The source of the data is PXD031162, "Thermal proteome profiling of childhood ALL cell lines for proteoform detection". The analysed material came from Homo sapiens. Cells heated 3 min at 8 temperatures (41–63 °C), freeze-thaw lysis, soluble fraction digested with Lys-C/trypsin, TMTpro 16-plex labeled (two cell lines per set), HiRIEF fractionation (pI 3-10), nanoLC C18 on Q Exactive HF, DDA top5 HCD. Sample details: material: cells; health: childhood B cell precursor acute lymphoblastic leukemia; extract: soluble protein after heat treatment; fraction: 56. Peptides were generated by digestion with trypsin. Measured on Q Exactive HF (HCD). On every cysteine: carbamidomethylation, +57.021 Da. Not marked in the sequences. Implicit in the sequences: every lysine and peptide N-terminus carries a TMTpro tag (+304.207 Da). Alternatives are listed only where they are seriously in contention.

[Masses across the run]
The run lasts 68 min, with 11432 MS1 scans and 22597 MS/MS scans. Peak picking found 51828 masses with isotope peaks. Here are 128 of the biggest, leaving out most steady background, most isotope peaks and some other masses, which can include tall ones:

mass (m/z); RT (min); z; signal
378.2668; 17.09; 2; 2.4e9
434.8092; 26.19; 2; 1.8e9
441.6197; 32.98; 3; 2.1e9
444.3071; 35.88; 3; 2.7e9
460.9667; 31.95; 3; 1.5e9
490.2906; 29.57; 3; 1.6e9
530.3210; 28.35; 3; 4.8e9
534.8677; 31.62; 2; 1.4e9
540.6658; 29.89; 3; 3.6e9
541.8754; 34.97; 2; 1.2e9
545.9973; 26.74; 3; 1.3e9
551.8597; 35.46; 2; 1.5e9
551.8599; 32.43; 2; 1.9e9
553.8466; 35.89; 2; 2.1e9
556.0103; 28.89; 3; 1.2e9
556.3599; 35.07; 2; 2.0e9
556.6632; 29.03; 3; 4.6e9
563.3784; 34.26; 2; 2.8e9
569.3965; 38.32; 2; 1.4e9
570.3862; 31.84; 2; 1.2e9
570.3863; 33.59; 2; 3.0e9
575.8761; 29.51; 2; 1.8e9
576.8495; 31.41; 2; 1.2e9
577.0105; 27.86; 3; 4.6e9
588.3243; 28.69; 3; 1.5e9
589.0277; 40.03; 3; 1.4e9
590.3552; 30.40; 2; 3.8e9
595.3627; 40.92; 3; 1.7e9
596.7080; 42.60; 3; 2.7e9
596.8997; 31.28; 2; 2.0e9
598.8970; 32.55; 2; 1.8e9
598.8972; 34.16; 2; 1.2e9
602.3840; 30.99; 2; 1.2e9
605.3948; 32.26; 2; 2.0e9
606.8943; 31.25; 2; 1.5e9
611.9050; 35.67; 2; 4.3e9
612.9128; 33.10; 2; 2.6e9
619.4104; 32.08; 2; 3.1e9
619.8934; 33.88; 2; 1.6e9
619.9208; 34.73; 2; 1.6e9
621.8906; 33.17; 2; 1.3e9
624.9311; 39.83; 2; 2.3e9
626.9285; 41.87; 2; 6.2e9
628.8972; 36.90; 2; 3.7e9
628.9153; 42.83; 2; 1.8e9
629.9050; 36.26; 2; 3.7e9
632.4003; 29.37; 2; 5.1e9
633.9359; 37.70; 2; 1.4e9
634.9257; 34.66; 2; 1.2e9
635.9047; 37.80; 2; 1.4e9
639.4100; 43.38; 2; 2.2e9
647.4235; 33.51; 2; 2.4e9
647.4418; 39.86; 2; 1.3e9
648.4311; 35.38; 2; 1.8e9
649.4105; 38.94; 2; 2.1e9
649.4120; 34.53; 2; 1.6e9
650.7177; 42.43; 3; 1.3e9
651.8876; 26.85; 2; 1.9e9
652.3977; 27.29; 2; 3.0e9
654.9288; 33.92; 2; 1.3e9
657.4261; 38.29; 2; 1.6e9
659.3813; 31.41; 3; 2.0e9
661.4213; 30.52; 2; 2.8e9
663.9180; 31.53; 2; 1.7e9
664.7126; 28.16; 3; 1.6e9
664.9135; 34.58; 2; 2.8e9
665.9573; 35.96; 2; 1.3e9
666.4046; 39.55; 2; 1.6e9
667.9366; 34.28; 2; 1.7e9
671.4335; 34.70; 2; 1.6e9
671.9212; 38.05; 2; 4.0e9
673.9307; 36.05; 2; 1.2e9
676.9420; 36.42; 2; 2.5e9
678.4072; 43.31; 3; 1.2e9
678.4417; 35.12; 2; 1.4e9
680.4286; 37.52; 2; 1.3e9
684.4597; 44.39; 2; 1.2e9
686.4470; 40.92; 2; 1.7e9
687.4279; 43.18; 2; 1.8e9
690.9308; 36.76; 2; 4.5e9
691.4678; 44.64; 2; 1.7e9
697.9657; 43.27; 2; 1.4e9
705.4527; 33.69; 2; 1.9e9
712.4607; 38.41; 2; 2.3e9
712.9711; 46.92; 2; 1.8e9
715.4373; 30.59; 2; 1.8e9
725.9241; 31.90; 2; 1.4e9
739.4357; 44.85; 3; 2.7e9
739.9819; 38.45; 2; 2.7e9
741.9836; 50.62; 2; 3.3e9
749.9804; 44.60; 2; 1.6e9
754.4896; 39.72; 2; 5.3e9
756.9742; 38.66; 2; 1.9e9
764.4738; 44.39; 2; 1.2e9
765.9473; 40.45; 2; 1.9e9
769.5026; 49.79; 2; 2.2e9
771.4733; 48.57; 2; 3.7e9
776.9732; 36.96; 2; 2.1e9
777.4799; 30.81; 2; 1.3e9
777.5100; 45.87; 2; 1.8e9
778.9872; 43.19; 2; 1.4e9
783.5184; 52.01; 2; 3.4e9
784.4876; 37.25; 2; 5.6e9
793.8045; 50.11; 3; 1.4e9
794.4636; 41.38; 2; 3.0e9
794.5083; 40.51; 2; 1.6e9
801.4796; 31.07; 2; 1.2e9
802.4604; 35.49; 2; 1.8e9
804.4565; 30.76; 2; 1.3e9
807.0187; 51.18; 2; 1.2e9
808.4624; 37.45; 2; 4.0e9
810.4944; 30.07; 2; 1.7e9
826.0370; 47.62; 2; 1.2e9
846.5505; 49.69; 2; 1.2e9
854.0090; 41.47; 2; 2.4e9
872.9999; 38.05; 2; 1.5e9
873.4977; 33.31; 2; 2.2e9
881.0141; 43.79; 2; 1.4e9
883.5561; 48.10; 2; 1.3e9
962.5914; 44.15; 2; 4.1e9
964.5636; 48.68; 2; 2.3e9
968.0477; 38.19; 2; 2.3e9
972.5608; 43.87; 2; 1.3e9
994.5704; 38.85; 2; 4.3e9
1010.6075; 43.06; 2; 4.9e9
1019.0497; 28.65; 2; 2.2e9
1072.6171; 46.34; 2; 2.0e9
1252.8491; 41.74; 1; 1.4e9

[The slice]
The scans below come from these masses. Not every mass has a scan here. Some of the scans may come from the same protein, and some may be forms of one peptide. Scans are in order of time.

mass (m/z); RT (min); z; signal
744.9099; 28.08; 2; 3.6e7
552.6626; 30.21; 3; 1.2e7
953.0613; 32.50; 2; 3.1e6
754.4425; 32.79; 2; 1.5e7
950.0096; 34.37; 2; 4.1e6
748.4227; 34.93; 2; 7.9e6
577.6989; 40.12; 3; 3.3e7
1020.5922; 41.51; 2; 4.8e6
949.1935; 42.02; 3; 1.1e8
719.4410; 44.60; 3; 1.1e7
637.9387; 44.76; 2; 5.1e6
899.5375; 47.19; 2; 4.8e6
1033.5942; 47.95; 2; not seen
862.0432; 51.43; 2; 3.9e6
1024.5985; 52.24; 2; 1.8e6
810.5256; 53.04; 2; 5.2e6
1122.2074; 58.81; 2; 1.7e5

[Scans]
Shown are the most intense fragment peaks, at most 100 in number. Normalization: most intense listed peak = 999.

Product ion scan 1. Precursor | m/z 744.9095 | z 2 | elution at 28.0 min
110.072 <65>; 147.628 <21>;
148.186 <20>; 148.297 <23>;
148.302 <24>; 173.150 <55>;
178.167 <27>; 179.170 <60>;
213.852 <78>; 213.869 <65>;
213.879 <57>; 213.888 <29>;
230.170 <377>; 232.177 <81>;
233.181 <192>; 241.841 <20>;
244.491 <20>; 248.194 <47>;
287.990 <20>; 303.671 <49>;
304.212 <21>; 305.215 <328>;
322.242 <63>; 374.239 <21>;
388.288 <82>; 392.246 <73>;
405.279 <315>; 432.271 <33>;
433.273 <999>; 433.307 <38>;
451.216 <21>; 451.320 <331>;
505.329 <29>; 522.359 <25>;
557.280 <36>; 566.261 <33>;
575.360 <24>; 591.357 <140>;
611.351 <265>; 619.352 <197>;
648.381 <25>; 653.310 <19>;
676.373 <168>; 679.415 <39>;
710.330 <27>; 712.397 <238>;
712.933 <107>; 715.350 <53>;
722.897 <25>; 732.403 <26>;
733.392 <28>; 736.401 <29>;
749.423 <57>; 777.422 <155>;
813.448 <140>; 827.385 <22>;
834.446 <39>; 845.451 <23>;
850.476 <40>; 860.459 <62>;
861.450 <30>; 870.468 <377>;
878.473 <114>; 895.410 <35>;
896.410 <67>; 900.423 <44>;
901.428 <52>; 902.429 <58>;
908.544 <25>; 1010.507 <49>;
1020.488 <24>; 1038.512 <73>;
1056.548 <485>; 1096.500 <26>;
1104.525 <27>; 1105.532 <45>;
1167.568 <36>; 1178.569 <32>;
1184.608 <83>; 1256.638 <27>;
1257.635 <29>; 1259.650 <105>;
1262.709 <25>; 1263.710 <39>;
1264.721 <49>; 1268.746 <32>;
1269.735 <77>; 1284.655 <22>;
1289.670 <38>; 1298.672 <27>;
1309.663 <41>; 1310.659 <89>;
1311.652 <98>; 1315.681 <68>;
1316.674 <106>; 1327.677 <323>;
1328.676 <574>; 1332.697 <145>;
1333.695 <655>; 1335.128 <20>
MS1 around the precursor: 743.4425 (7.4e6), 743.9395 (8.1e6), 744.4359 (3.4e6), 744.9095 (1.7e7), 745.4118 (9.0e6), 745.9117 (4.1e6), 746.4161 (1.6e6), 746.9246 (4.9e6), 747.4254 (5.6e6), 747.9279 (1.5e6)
Candidate: QWGTTCK
Confidence in the match: confident, 99%
What each peak is: 451.320 (y1); 611.351 (y2); 712.397 (y3); 813.448 (y4); 870.468 (y5); 1056.548 (y6); 433.273 (b1); 619.352 (b2); 676.373 (b3); 777.422 (b4); 878.473 (b5); 433.307 (y1-H2O); 860.459 (b5-H2O); 861.450 (b5-NH3); 1020.488 (b6-H2O); 405.279 (a1); 591.357 (a2); 648.381 (a3); 749.423 (a4); 850.476 (a5); 736.401 (parent-NH3^2+); 305.215 (intact tag)

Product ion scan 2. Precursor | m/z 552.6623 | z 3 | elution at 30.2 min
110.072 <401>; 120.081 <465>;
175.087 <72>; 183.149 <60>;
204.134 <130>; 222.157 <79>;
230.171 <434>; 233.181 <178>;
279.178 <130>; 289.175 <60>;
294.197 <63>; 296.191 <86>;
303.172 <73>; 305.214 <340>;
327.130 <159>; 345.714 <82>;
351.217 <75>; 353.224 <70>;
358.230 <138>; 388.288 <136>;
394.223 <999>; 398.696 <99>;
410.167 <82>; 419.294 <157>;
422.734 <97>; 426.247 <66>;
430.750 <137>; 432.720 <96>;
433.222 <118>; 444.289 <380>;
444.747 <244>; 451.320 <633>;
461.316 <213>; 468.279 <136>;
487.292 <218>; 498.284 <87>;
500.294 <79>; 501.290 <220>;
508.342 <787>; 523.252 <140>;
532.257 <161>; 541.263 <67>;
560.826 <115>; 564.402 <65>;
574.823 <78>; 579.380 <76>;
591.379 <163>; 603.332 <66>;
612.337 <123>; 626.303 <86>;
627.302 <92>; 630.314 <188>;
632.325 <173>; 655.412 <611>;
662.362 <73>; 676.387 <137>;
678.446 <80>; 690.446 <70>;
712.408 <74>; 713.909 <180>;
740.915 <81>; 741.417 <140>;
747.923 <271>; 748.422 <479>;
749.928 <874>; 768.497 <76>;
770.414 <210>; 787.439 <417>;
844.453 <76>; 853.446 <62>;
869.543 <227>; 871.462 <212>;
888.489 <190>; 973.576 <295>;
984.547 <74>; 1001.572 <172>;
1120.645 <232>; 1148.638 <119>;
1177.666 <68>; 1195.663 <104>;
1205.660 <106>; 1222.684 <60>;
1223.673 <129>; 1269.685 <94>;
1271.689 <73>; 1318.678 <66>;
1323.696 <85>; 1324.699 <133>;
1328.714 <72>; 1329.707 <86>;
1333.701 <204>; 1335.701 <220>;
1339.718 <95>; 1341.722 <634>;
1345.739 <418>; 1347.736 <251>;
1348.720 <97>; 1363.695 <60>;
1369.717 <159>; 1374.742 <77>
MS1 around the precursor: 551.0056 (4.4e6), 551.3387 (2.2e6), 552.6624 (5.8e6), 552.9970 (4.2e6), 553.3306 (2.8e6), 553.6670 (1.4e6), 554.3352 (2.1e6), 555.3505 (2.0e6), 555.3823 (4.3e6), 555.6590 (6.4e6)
Candidate: RPGGDTIFGK
Confidence in the match: confident, 99%
What each peak is: 451.320 (y1); 508.342 (y2); 655.412 (y3); 768.497 (y4); 869.543 (y5); 1195.663 (y9); 461.316 (b1); 787.439 (b5); 394.223 (b5^2+); 888.489 (b6); 444.747 (b6^2+); 1001.572 (b7); 501.290 (b7^2+); 1148.638 (b8); 574.823 (b8^2+); 1205.660 (b9); 603.332 (b9^2+); 770.414 (b5-NH3); 871.462 (b6-NH3); 984.547 (b7-NH3); 973.576 (a7); 1120.645 (a8); 1177.666 (a9); 327.130 (int PGGD); 541.263 (int PGGDTI); 120.081 (imm. F); 305.214 (intact tag)

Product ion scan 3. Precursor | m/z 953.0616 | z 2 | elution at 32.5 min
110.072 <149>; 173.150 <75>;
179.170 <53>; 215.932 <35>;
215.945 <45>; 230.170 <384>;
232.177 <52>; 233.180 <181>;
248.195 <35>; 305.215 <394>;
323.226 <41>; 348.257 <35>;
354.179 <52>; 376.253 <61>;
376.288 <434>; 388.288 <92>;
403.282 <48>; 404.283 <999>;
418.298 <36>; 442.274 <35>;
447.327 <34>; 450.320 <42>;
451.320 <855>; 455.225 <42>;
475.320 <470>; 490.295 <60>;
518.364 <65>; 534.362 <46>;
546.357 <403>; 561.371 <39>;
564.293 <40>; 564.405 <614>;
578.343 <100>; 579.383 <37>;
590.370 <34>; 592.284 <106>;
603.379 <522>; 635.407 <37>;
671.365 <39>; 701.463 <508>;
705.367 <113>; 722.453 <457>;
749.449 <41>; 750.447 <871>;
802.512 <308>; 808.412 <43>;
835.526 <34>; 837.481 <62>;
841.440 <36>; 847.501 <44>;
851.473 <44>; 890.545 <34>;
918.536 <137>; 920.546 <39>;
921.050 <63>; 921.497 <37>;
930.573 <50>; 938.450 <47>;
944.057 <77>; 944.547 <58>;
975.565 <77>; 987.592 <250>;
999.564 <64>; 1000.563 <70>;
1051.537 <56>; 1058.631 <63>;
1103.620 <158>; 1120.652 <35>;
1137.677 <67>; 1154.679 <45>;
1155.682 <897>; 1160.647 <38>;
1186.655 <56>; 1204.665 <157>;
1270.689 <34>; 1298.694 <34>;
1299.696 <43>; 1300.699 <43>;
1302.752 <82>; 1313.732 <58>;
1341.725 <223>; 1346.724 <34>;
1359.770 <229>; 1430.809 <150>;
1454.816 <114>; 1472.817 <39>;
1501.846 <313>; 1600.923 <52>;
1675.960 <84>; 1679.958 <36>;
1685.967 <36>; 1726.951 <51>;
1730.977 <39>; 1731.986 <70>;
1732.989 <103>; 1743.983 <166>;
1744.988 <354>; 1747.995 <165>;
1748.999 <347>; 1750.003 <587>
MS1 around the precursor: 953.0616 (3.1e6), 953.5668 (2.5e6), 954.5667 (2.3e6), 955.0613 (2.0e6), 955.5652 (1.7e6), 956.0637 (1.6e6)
Candidate: VAAGFPAGQTHLK
Confidence in the match: confident, 99%
What each peak is: 451.320 (y1); 564.405 (y2); 701.463 (y3); 802.512 (y4); 930.573 (y5); 987.592 (y6); 1058.631 (y7); 1155.682 (y8); 578.343 (y8^2+); 1302.752 (y9); 1359.770 (y10); 1430.809 (y11); 1501.846 (y12); 404.283 (b1); 475.320 (b2); 546.357 (b3); 603.379 (b4); 750.447 (b5); 847.501 (b6); 918.536 (b7); 975.565 (b8); 1103.620 (b9); 1204.665 (b10); 1341.725 (b11); 671.365 (b11^2+); 1454.816 (b12); 1137.677 (y8-H2O); 1186.655 (b10-H2O); 376.288 (a1); 447.327 (a2); 518.364 (a3); 722.453 (a5); 890.545 (a7); 1313.732 (a11); 944.057 (parent-H2O^2+); 944.547 (parent-NH3^2+); 354.179 (int PAGQ); 455.225 (int PAGQT); 592.284 (int PAGQTH); 110.072 (imm. H); 305.215 (intact tag)

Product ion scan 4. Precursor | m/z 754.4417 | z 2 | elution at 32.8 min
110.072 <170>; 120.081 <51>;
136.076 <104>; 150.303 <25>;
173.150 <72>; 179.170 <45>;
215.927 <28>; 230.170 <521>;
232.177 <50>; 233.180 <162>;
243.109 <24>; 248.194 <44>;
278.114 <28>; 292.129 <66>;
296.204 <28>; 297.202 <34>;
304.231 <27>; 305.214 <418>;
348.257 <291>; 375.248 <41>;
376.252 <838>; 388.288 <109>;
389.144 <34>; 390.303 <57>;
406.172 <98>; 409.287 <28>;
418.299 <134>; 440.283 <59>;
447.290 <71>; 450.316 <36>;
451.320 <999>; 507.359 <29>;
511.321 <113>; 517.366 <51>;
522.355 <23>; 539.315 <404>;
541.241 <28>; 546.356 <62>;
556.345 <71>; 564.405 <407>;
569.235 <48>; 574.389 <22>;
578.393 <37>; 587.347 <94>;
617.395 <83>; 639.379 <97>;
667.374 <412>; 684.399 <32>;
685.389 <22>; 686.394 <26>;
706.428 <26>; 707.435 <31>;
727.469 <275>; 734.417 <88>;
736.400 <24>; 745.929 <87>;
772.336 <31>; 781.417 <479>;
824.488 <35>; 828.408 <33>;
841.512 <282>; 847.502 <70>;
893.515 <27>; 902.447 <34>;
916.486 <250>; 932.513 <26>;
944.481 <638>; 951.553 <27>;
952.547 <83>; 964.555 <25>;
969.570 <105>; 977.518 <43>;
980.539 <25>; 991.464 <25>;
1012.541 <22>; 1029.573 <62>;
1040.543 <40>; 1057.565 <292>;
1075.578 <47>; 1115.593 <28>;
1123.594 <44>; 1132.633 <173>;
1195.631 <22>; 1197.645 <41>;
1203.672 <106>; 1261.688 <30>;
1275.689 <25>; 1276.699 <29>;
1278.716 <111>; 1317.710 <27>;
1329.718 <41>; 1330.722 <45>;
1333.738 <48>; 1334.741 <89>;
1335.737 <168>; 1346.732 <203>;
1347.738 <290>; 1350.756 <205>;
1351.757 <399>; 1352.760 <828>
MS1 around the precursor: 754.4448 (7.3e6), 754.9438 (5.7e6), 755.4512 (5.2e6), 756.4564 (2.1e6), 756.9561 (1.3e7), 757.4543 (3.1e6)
Candidate: AYQNYIK
Confidence in the match: confident, 99%
What each peak is: 451.320 (y1); 564.405 (y2); 727.469 (y3); 841.512 (y4); 969.570 (y5); 1132.633 (y6); 376.252 (b1); 539.315 (b2); 667.374 (b3); 781.417 (b4); 944.481 (b5); 1057.565 (b6); 824.488 (y4-NH3); 952.547 (y5-NH3); 1040.543 (b6-NH3); 348.257 (a1); 511.321 (a2); 639.379 (a3); 916.486 (a5); 1029.573 (a6); 745.929 (parent-NH3^2+); 243.109 (int QN); 278.114 (int NY); 292.129 (int YQ); 406.172 (int YQN); 569.235 (int YQNY); 136.076 (imm. Y); 305.214 (intact tag)

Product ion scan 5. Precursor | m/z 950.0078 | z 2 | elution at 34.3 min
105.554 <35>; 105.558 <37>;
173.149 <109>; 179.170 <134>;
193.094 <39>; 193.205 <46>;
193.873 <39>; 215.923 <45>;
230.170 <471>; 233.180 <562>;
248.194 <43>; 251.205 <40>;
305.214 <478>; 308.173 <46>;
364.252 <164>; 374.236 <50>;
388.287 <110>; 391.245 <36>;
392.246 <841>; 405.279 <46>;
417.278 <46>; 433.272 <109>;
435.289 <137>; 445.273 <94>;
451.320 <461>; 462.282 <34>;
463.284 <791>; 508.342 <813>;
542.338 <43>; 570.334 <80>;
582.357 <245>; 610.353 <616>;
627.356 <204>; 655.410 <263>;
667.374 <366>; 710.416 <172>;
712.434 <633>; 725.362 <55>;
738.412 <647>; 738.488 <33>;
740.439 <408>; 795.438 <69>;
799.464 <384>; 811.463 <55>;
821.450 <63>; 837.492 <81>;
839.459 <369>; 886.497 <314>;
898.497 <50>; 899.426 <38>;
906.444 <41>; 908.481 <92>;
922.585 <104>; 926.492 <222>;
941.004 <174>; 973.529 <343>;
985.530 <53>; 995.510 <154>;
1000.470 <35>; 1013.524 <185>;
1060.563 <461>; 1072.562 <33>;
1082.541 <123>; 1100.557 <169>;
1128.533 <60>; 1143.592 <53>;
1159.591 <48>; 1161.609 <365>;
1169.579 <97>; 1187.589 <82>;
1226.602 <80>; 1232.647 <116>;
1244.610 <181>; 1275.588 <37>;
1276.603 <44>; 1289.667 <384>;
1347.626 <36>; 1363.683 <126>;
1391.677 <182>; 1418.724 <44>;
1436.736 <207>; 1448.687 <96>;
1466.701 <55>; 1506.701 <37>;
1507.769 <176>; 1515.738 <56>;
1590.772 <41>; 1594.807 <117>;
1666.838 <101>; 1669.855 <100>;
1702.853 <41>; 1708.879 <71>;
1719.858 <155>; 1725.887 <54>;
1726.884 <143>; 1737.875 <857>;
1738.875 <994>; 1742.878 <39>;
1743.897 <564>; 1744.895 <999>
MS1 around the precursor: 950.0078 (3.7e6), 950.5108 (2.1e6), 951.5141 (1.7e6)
Candidate: SAFGATSSSSGFGK
Confidence in the match: confident, 99%
What each peak is: 451.320 (y1); 508.342 (y2); 655.410 (y3); 712.434 (y4); 799.464 (y5); 886.497 (y6); 973.529 (y7); 1060.563 (y8); 1161.609 (y9); 1232.647 (y10); 1289.667 (y11); 1436.736 (y12); 1507.769 (y13); 392.246 (b1); 463.284 (b2); 610.353 (b3); 667.374 (b4); 738.412 (b5); 839.459 (b6); 926.492 (b7); 1013.524 (b8); 1100.557 (b9); 1187.589 (b10); 1244.610 (b11); 1391.677 (b12); 1448.687 (b13); 1143.592 (y9-H2O); 1418.724 (y12-H2O); 445.273 (b2-H2O); 821.450 (b6-H2O); 908.481 (b7-H2O); 995.510 (b8-H2O); 1082.541 (b9-H2O); 1169.579 (b10-H2O); 1226.602 (b11-H2O); 364.252 (a1); 435.289 (a2); 582.357 (a3); 710.416 (a5); 811.463 (a6); 898.497 (a7); 985.530 (a8); 1072.562 (a9); 1159.591 (a10); 1363.683 (a12); 941.004 (parent-H2O^2+); 305.214 (intact tag)

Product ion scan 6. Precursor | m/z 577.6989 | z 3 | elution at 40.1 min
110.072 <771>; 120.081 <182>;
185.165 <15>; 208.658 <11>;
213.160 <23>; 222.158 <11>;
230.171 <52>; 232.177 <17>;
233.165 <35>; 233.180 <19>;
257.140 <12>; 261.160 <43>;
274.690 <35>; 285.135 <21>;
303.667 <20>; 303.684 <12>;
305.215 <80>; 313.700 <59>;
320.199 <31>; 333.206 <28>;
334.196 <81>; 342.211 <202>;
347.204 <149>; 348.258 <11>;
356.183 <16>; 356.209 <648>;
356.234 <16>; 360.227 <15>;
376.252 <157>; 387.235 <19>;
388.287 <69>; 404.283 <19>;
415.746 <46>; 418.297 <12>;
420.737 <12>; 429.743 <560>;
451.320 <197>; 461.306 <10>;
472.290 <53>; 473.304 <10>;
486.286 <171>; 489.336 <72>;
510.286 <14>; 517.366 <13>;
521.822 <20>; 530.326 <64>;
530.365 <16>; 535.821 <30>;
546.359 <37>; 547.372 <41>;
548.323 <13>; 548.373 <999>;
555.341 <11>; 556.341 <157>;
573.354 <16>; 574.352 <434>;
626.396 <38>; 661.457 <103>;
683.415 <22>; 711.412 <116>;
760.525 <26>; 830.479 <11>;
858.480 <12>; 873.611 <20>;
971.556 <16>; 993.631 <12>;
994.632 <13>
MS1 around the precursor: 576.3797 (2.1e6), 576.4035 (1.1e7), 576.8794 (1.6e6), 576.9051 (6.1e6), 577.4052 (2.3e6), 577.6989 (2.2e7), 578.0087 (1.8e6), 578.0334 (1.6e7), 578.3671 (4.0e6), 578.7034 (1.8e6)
Candidate: APTHFLVIPK
Confidence in the match: confident, 99%
What each peak is: 451.320 (y1); 548.373 (y2); 274.690 (y2^2+); 661.457 (y3); 760.525 (y4); 873.611 (y5); 376.252 (b1); 473.304 (b2); 574.352 (b3); 711.412 (b4); 356.209 (b4^2+); 858.480 (b5); 429.743 (b5^2+); 971.556 (b6); 486.286 (b6^2+); 535.821 (b7^2+); 530.365 (y2-H2O); 556.341 (b3-H2O); 347.204 (b4-H2O^2+); 420.737 (b5-H2O^2+); 348.258 (a1); 546.359 (a3); 683.415 (a4); 185.165 (int LV-CO); 213.160 (int LV); 233.165 (int FL-CO); 257.140 (int HF-CO); 261.160 (int FL); 285.135 (int HF); 360.227 (int FLV); 110.072 (imm. H); 120.081 (imm. F); 305.215 (intact tag)

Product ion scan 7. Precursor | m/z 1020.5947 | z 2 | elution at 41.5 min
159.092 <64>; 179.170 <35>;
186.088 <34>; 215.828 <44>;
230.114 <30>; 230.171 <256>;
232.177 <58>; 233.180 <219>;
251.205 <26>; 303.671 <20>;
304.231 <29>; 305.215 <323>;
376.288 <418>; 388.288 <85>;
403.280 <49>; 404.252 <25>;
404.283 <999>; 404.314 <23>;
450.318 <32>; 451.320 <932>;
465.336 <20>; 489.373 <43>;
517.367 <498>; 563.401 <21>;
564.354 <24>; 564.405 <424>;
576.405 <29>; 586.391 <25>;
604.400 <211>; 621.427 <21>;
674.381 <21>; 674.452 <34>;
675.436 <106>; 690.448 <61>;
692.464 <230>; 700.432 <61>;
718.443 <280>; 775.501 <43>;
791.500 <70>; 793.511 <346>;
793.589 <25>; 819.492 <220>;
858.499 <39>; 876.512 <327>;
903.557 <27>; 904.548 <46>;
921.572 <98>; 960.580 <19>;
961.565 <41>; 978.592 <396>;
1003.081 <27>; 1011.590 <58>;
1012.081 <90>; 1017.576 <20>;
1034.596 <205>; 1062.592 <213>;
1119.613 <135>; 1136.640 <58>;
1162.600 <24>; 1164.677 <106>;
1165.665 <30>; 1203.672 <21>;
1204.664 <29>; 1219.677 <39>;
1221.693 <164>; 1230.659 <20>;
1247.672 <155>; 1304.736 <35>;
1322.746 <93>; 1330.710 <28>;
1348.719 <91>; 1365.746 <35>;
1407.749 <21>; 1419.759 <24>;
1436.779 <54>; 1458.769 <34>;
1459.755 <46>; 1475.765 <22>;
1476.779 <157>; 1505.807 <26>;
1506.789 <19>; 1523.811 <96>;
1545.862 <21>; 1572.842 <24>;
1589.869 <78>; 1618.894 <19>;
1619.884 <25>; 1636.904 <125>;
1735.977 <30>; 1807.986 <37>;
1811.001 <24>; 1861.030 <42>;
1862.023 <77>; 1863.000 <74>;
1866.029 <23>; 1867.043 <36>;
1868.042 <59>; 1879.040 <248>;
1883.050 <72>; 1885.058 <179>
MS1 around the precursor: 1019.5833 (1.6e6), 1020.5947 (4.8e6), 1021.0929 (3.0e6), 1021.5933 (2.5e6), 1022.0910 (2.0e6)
Candidate: VLSNTGWGQTQIK
Confidence in the match: confident, 99%
What each peak is: 451.320 (y1); 564.405 (y2); 692.464 (y3); 793.511 (y4); 921.572 (y5); 978.592 (y6); 1164.677 (y7); 1221.693 (y8); 1322.746 (y9); 1436.779 (y10); 1523.811 (y11); 1636.904 (y12); 404.283 (b1); 517.367 (b2); 604.400 (b3); 718.443 (b4); 819.492 (b5); 876.512 (b6); 1062.592 (b7); 1119.613 (b8); 1247.672 (b9); 1348.719 (b10); 1476.779 (b11); 1589.869 (b12); 674.452 (y3-H2O); 675.436 (y3-NH3); 775.501 (y4-H2O); 903.557 (y5-H2O); 904.548 (y5-NH3); 960.580 (y6-H2O); 961.565 (y6-NH3); 1203.672 (y8-H2O); 1204.664 (y8-NH3); 1304.736 (y9-H2O); 1419.759 (y10-NH3); 1505.807 (y11-H2O); 1506.789 (y11-NH3); 1618.894 (y12-H2O); 1619.884 (y12-NH3); 586.391 (b3-H2O); 700.432 (b4-H2O); 858.499 (b6-H2O); 1330.710 (b10-H2O); 1458.769 (b11-H2O); 1459.755 (b11-NH3); 1572.842 (b12-NH3); 376.288 (a1); 489.373 (a2); 576.405 (a3); 690.448 (a4); 791.500 (a5); 1034.596 (a7); 1219.677 (a9); 1011.590 (parent-H2O^2+); 1012.081 (parent-NH3^2+); 186.088 (int GQ); 230.114 (int QT); 159.092 (imm. W); 305.215 (intact tag)

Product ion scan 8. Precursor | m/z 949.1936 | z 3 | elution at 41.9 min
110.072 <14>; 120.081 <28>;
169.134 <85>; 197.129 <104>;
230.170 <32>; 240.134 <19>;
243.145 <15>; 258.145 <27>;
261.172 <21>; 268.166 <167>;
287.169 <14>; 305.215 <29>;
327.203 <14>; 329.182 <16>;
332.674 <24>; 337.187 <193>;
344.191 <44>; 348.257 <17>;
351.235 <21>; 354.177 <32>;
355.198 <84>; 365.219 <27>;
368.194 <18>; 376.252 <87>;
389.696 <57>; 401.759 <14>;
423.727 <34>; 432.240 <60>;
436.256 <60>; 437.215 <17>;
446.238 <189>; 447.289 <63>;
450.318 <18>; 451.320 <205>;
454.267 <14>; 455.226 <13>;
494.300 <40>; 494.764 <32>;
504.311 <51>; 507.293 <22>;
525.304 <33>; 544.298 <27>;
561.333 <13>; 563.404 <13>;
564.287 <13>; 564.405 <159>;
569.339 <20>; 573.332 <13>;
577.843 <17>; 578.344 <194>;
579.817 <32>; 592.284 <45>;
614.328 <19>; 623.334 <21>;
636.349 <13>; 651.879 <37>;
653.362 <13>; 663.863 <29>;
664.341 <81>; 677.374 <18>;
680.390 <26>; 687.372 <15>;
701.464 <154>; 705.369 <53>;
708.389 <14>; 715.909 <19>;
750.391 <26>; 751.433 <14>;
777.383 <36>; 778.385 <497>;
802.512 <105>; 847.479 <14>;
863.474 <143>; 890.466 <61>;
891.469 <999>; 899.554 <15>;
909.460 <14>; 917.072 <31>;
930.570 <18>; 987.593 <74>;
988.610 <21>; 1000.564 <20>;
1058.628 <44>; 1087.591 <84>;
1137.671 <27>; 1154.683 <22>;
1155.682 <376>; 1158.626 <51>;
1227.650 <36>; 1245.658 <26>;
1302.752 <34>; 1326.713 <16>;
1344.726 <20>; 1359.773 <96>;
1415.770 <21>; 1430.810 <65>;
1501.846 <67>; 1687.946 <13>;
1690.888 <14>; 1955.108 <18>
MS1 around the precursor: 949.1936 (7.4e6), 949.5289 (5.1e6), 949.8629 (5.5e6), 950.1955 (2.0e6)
Against scan 3, the neutral mass is about 940.45 Da heavier. Shared peaks include scan 3's y6, y7, y8, y8^2+, y9, y10, y11 and y12. Shifted by that mass: scan 3's b1 to 1344.726 (b11 here), b2 to 1415.770 (b12 here), b5 to 1690.888 (b15 here).
Candidate: AAGCNIPVASVAAGFPAGQTHLK
Confidence in the match: confident, 99%
What each peak is: 451.320 (y1); 564.405 (y2); 701.464 (y3); 351.235 (y3^2+); 802.512 (y4); 401.759 (y4^2+); 930.570 (y5); 987.593 (y6); 494.300 (y6^2+); 1058.628 (y7); 1155.682 (y8); 578.344 (y8^2+); 1302.752 (y9); 651.879 (y9^2+); 1359.773 (y10); 680.390 (y10^2+); 1430.810 (y11); 715.909 (y11^2+); 1501.846 (y12); 751.433 (y12^2+); 1687.946 (y14); 1955.108 (y17); 376.252 (b1); 447.289 (b2); 504.311 (b3); 664.341 (b4); 778.385 (b5); 891.469 (b6); 1087.591 (b8); 1158.626 (b9); 1245.658 (b10); 1344.726 (b11); 1415.770 (b12); 1690.888 (b15); 1137.671 (y8-H2O); 569.339 (y8-H2O^2+); 1227.650 (b10-H2O); 1326.713 (b11-H2O); 348.257 (a1); 636.349 (a4); 750.391 (a5); 863.474 (a6); 169.134 (int PV-CO); 197.129 (int PV); 240.134 (int VAS-H2O); 258.145 (int VAS); 268.166 (int PVA); 329.182 (int ASVA); 354.177 (int PAGQ); 355.198 (int PVAS); 454.267 (int PVASV); 455.226 (int PAGQT); 525.304 (int PVASVA); 592.284 (int PAGQTH); 110.072 (imm. H); 120.081 (imm. F); 305.215 (intact tag)

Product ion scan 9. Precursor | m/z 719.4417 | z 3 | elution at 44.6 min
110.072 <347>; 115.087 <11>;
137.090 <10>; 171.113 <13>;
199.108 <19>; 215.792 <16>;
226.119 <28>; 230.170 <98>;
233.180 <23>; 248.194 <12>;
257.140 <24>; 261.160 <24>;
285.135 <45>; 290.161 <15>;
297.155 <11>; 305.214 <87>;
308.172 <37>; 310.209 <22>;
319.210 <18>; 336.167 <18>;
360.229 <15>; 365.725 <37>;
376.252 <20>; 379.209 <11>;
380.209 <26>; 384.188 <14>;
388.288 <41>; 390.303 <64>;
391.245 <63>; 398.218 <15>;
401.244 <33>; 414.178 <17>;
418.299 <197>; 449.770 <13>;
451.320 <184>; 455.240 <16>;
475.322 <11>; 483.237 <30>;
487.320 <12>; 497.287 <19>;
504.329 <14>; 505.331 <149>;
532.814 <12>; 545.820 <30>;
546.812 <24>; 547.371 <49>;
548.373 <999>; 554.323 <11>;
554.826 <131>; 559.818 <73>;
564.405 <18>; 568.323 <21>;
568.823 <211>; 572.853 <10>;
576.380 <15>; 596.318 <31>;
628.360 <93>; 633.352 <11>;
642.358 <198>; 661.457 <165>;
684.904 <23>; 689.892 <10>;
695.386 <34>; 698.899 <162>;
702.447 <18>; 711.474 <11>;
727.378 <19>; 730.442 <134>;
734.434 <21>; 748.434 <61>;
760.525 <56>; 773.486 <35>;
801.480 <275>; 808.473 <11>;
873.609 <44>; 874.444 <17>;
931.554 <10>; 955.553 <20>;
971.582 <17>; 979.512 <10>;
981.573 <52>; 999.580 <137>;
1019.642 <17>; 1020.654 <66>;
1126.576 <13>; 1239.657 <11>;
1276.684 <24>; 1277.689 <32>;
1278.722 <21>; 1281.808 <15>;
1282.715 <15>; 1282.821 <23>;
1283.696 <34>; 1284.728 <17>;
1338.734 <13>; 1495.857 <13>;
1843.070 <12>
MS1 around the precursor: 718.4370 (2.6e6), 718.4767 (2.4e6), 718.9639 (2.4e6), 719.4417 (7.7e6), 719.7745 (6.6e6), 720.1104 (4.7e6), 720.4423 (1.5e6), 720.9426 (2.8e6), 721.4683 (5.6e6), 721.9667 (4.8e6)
Against scan 6, the neutral mass is about 425.23 Da heavier. Shared peaks include scan 6's y1, y2, y3, y4 and y5. Shifted by that mass, divided by the ion's charge: scan 6's b1 to 801.480 (b5 here), b3 to 999.580 (b7 here), b4^2+ to 568.823 (b8^2+ here), b5 to 1283.696 (b9 here), b5^2+ to 642.358 (b9^2+ here).
Candidate: ISPQAPTHFLVIPK
Confidence in the match: confident, 99%
What each peak is: 451.320 (y1); 548.373 (y2); 661.457 (y3); 760.525 (y4); 873.609 (y5); 418.299 (b1); 505.331 (b2); 730.442 (b4); 801.480 (b5); 999.580 (b7); 568.823 (b8^2+); 1283.696 (b9); 642.358 (b9^2+); 698.899 (b10^2+); 1495.857 (b11); 748.434 (b11^2+); 487.320 (b2-H2O); 981.573 (b7-H2O); 559.818 (b8-H2O^2+); 633.352 (b9-H2O^2+); 689.892 (b10-H2O^2+); 390.303 (a1); 702.447 (a4); 773.486 (a5); 971.582 (a7); 171.113 (int PT-CO); 199.108 (int PT); 226.119 (int PQ); 257.140 (int HF-CO); 261.160 (int FL); 285.135 (int HF); 297.155 (int PQA); 336.167 (int PTH); 360.229 (int FLV); 384.188 (int SPQA); 398.218 (int HFL); 483.237 (int PTHF); 497.287 (int HFLV); 596.318 (int PTHFL); 695.386 (int PTHFLV); 110.072 (imm. H); 305.214 (intact tag)

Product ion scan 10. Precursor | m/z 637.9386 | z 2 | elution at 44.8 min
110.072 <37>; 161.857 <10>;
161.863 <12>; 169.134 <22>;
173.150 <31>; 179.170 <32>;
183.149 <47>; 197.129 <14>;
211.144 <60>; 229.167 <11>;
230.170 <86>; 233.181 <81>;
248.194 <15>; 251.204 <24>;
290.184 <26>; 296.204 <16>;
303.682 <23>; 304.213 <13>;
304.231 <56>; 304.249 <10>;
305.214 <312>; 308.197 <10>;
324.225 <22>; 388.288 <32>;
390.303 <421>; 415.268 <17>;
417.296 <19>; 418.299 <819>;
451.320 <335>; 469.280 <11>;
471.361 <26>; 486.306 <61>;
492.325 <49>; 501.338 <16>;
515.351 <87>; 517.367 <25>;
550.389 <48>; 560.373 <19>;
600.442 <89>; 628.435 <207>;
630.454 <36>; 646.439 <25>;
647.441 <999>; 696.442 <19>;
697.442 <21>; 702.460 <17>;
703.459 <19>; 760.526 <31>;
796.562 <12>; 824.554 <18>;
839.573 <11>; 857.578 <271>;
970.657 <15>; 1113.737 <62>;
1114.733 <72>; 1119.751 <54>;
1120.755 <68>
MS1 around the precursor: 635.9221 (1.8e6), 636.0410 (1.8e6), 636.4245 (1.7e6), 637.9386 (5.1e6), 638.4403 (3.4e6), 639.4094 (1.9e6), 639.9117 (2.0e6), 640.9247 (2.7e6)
Candidate: no reliable match

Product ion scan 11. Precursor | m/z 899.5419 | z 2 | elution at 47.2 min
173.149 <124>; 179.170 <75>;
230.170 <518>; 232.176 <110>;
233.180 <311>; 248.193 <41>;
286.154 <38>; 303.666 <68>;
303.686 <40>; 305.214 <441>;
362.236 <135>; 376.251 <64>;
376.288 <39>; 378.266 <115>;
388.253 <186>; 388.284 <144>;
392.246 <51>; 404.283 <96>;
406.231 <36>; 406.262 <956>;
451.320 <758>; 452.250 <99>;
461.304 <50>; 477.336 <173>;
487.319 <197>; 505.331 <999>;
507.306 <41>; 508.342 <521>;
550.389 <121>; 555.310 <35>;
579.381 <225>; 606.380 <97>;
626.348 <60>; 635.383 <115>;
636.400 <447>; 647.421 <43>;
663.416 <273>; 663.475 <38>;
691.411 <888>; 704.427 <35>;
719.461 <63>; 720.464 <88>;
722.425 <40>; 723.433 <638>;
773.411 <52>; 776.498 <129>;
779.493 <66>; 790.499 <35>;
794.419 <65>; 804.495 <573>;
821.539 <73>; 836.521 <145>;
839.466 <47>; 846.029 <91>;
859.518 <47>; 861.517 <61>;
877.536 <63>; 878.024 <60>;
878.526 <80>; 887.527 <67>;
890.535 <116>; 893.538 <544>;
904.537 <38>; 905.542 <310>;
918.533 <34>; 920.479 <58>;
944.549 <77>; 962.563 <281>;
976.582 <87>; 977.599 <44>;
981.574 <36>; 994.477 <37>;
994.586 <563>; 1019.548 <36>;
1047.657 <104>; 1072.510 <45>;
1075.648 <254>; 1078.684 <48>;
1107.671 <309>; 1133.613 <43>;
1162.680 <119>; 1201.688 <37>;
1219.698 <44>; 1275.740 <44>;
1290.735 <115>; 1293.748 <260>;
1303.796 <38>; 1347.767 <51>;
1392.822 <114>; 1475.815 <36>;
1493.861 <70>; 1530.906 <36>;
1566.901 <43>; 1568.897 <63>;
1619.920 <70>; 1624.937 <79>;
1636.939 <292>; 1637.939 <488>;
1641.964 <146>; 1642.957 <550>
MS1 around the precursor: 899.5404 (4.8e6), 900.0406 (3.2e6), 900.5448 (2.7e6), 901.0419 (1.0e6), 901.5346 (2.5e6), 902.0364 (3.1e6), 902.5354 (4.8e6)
Candidate: TVWLTGLSGAGK
Confidence in the match: confident, 99%
What each peak is: 451.320 (y1); 508.342 (y2); 579.381 (y3); 636.400 (y4); 723.433 (y5); 836.521 (y6); 893.538 (y7); 994.586 (y8); 1107.671 (y9); 1293.748 (y10); 1392.822 (y11); 406.262 (b1); 505.331 (b2); 691.411 (b3); 804.495 (b4); 905.542 (b5); 962.563 (b6); 1075.648 (b7); 1162.680 (b8); 1219.698 (b9); 1290.735 (b10); 1347.767 (b11); 976.582 (y8-H2O); 1275.740 (y10-H2O); 487.319 (b2-H2O); 887.527 (b5-H2O); 944.549 (b6-H2O); 1201.688 (b9-H2O); 378.266 (a1); 477.336 (a2); 663.416 (a3); 776.498 (a4); 1047.657 (a7); 890.535 (parent-H2O^2+); 286.154 (int VW); 305.214 (intact tag)

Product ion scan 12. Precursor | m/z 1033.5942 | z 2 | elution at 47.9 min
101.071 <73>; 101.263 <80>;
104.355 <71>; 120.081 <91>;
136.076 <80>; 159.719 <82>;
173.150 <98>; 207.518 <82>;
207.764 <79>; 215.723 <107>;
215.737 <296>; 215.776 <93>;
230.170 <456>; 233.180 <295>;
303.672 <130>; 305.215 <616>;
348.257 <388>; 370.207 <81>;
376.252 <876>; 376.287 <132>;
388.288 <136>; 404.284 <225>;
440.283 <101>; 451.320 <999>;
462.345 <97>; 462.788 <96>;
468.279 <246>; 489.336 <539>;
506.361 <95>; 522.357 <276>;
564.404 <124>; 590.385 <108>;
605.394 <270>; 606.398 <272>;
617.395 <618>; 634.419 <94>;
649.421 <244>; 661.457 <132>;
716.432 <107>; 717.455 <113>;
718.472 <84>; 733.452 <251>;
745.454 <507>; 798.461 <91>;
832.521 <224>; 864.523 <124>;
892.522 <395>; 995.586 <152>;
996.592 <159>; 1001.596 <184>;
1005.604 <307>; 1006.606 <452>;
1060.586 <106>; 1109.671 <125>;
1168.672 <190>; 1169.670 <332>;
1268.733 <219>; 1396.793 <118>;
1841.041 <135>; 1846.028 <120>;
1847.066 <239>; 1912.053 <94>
Candidate: ALQQFLYVQM[+15.9949]AK isolated at M+2
Confidence in the match: likely, 80%
Other possibilities: ALQQFLYVQ[+0.9840]M[+15.9949]AK isolated at M+1 [unlikely, 20%]
Deamidation and a 13C precursor both add about 1 Da.
What each peak is under the best match: 451.320 (y1); 522.357 (y2); 376.252 (b1); 489.336 (b2); 617.395 (b3); 745.454 (b4); 892.522 (b5); 1005.604 (b6); 1168.672 (b7); 605.394 (y3-CH4SO); 733.452 (y4-CH4SO); 832.521 (y5-CH4SO); 995.586 (y6-CH4SO); 348.257 (a1); 717.455 (a4); 864.523 (a5); 370.207 (int LQQ); 101.071 (imm. Q); 120.081 (imm. F); 136.076 (imm. Y); 305.215 (intact tag); 606.398 (y3-CH4SO M+1); 996.592 (y6-CH4SO M+1); 1006.606 (b6 M+1); 1169.670 (b7 M+1)

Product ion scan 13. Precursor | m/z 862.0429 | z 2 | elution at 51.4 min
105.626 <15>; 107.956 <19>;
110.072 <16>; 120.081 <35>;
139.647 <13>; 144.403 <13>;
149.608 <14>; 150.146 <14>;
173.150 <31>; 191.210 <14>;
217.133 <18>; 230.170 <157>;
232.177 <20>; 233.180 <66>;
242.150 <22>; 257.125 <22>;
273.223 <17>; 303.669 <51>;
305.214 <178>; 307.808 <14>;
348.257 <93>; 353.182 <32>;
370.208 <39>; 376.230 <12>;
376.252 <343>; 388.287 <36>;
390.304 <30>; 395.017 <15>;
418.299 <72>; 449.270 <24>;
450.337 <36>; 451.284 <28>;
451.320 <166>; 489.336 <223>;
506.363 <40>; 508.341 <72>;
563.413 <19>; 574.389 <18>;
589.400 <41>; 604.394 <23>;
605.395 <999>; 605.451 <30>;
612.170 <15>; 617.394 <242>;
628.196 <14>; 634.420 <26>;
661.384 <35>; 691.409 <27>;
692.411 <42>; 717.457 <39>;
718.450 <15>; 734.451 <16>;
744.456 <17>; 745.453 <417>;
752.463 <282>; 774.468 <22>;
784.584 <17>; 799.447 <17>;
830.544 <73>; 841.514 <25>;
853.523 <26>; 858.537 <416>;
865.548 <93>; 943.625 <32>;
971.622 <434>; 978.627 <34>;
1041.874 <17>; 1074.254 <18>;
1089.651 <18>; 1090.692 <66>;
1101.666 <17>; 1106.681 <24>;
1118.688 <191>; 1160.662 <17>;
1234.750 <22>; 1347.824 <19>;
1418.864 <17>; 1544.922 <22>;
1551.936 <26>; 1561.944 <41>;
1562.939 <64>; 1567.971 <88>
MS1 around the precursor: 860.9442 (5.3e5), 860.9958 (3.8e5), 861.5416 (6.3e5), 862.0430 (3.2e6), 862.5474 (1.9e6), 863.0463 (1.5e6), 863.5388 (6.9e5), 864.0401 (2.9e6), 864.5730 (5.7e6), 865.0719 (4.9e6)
Candidate: ALQQLLFPGK
Confidence in the match: confident, 99%
What each peak is: 451.320 (y1); 508.341 (y2); 605.395 (y3); 752.463 (y4); 865.548 (y5); 978.627 (y6); 1106.681 (y7); 1234.750 (y8); 1347.824 (y9); 376.252 (b1); 489.336 (b2); 617.394 (b3); 745.453 (b4); 858.537 (b5); 971.622 (b6); 1118.688 (b7); 734.451 (y4-H2O); 841.514 (b5-NH3); 1101.666 (b7-NH3); 348.257 (a1); 589.400 (a3); 717.457 (a4); 830.544 (a5); 943.625 (a6); 1090.692 (a7); 853.523 (parent-NH3^2+); 242.150 (int LQ); 257.125 (int QQ); 370.208 (int LQQ); 120.081 (imm. F); 305.214 (intact tag)

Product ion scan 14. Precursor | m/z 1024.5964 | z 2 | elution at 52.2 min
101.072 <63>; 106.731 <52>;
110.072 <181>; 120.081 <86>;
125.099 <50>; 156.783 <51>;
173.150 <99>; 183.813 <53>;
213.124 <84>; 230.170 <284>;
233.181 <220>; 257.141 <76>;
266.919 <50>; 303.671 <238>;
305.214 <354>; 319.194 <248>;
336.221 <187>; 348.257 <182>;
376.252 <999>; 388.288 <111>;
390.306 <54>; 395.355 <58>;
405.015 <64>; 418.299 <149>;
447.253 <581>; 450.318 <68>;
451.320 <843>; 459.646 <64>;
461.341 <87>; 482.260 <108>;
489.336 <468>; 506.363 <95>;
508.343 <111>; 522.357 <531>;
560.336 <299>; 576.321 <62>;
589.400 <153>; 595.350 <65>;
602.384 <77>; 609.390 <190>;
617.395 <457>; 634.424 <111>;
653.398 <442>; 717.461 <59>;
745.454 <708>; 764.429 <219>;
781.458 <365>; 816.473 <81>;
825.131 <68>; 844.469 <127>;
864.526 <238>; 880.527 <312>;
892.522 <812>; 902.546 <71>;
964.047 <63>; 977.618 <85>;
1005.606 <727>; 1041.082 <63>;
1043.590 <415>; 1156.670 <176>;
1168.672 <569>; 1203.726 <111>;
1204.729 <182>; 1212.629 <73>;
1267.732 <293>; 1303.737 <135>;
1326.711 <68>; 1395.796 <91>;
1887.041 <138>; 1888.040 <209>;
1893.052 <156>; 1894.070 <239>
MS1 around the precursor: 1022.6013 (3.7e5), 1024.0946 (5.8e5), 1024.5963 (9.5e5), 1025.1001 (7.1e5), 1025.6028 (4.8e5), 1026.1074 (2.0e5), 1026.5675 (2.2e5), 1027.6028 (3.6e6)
Candidate: ALQQFLYVQMAK
Confidence in the match: confident, 99%
What each peak is: 451.320 (y1); 522.357 (y2); 653.398 (y3); 781.458 (y4); 880.527 (y5); 1043.590 (y6); 1156.670 (y7); 1303.737 (y8); 376.252 (b1); 489.336 (b2); 617.395 (b3); 745.454 (b4); 892.522 (b5); 1005.606 (b6); 1168.672 (b7); 1267.732 (b8); 1395.796 (b9); 764.429 (y4-NH3); 348.257 (a1); 461.341 (a2); 589.400 (a3); 717.461 (a4); 864.526 (a5); 977.618 (a6); 101.072 (imm. Q); 120.081 (imm. F); 305.214 (intact tag)

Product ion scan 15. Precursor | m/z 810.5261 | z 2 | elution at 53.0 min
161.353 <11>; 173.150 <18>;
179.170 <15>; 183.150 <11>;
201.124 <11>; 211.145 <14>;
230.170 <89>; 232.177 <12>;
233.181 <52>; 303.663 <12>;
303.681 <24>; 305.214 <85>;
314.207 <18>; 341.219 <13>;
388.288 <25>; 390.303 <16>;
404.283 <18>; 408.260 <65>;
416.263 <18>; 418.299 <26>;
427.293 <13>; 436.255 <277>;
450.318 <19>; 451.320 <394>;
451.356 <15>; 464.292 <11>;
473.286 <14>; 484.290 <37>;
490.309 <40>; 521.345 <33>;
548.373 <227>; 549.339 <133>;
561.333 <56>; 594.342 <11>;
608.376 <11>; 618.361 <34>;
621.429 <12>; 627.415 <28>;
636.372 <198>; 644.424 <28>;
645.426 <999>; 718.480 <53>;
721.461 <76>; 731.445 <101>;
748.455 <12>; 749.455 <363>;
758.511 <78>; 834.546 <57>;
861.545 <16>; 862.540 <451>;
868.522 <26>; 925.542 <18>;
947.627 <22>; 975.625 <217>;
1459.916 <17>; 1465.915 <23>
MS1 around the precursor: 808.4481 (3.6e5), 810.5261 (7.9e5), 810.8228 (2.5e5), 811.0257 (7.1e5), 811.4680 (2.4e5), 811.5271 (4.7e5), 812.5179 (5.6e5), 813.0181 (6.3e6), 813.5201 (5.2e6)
Candidate: MISLIIPPK
Confidence in the match: confident, 99%
What each peak is: 451.320 (y1); 548.373 (y2); 645.426 (y3); 758.511 (y4); 436.255 (b1); 549.339 (b2); 636.372 (b3); 749.455 (b4); 862.540 (b5); 975.625 (b6); 627.415 (y3-H2O); 618.361 (b3-H2O); 731.445 (b4-H2O); 408.260 (a1); 521.345 (a2); 608.376 (a3); 721.461 (a4); 834.546 (a5); 947.627 (a6); 183.150 (int IP-CO); 201.124 (int IS); 211.145 (int IP); 314.207 (int ISL); 427.293 (int ISLI); 305.214 (intact tag)

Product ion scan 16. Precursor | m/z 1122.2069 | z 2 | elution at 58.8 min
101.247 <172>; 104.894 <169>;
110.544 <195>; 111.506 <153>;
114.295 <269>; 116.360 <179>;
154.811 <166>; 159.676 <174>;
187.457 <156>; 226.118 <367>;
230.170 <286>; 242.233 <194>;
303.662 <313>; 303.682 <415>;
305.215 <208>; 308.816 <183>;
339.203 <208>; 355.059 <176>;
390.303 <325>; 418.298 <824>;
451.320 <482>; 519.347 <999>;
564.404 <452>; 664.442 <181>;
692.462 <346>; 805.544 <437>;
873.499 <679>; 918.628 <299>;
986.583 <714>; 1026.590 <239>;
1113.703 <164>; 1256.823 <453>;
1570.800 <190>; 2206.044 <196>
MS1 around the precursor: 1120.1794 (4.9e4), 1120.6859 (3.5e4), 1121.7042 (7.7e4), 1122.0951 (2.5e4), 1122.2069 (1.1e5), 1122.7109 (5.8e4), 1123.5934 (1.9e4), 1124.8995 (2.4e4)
Candidate: not identified

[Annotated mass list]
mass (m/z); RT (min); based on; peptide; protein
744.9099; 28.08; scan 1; QWGTTCK; PAPSS1
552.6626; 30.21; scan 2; RPGGDTIFGK; HINT1
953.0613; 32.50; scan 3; VAAGFPAGQTHLK; DERA
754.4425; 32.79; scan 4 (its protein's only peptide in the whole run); AYQNYIK; MME (rests on one peptide)
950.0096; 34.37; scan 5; SAFGATSSSSGFGK; DDX42
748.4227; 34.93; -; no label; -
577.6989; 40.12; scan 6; APTHFLVIPK; HINT1
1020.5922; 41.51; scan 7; VLSNTGWGQTQIK; TNRC6B
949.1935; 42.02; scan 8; AAGCNIPVASVAAGFPAGQTHLK; DERA
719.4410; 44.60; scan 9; ISPQAPTHFLVIPK; HINT1
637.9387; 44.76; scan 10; no label; -
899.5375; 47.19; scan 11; TVWLTGLSGAGK; PAPSS1 (or a close relative)
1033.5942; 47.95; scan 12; ALQQFLYVQM[+15.9949]AK isolated at M+2 (uncertain); SUPT6H
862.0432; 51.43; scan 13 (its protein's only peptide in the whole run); ALQQLLFPGK; SLC38A5 (rests on one peptide)
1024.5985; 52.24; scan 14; ALQQFLYVQMAK; SUPT6H
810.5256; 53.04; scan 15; MISLIIPPK; ETF1
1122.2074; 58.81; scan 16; no label; -

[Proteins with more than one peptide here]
- Scans 1 and 11: 2 peptides of Bifunctional 3'-phosphoadenosine 5'-phosphosulfate synthase 1 (PAPSS1, O43252). These scans cover residues 54-65 and 355-361 of its 624 residues. 1 of the peptides could also come from a close relative.
- Scans 2, 6 and 9: 3 peptides of Adenosine 5'-monophosphoramidase HINT1 (HINT1, P49773). These scans cover residues 12-21 and 44-57 of its 126 residues.
- Scans 3 and 8: 2 peptides of Deoxyribose-phosphate aldolase (DERA, Q9Y315). These scans cover residues 115-137 of its 318 residues.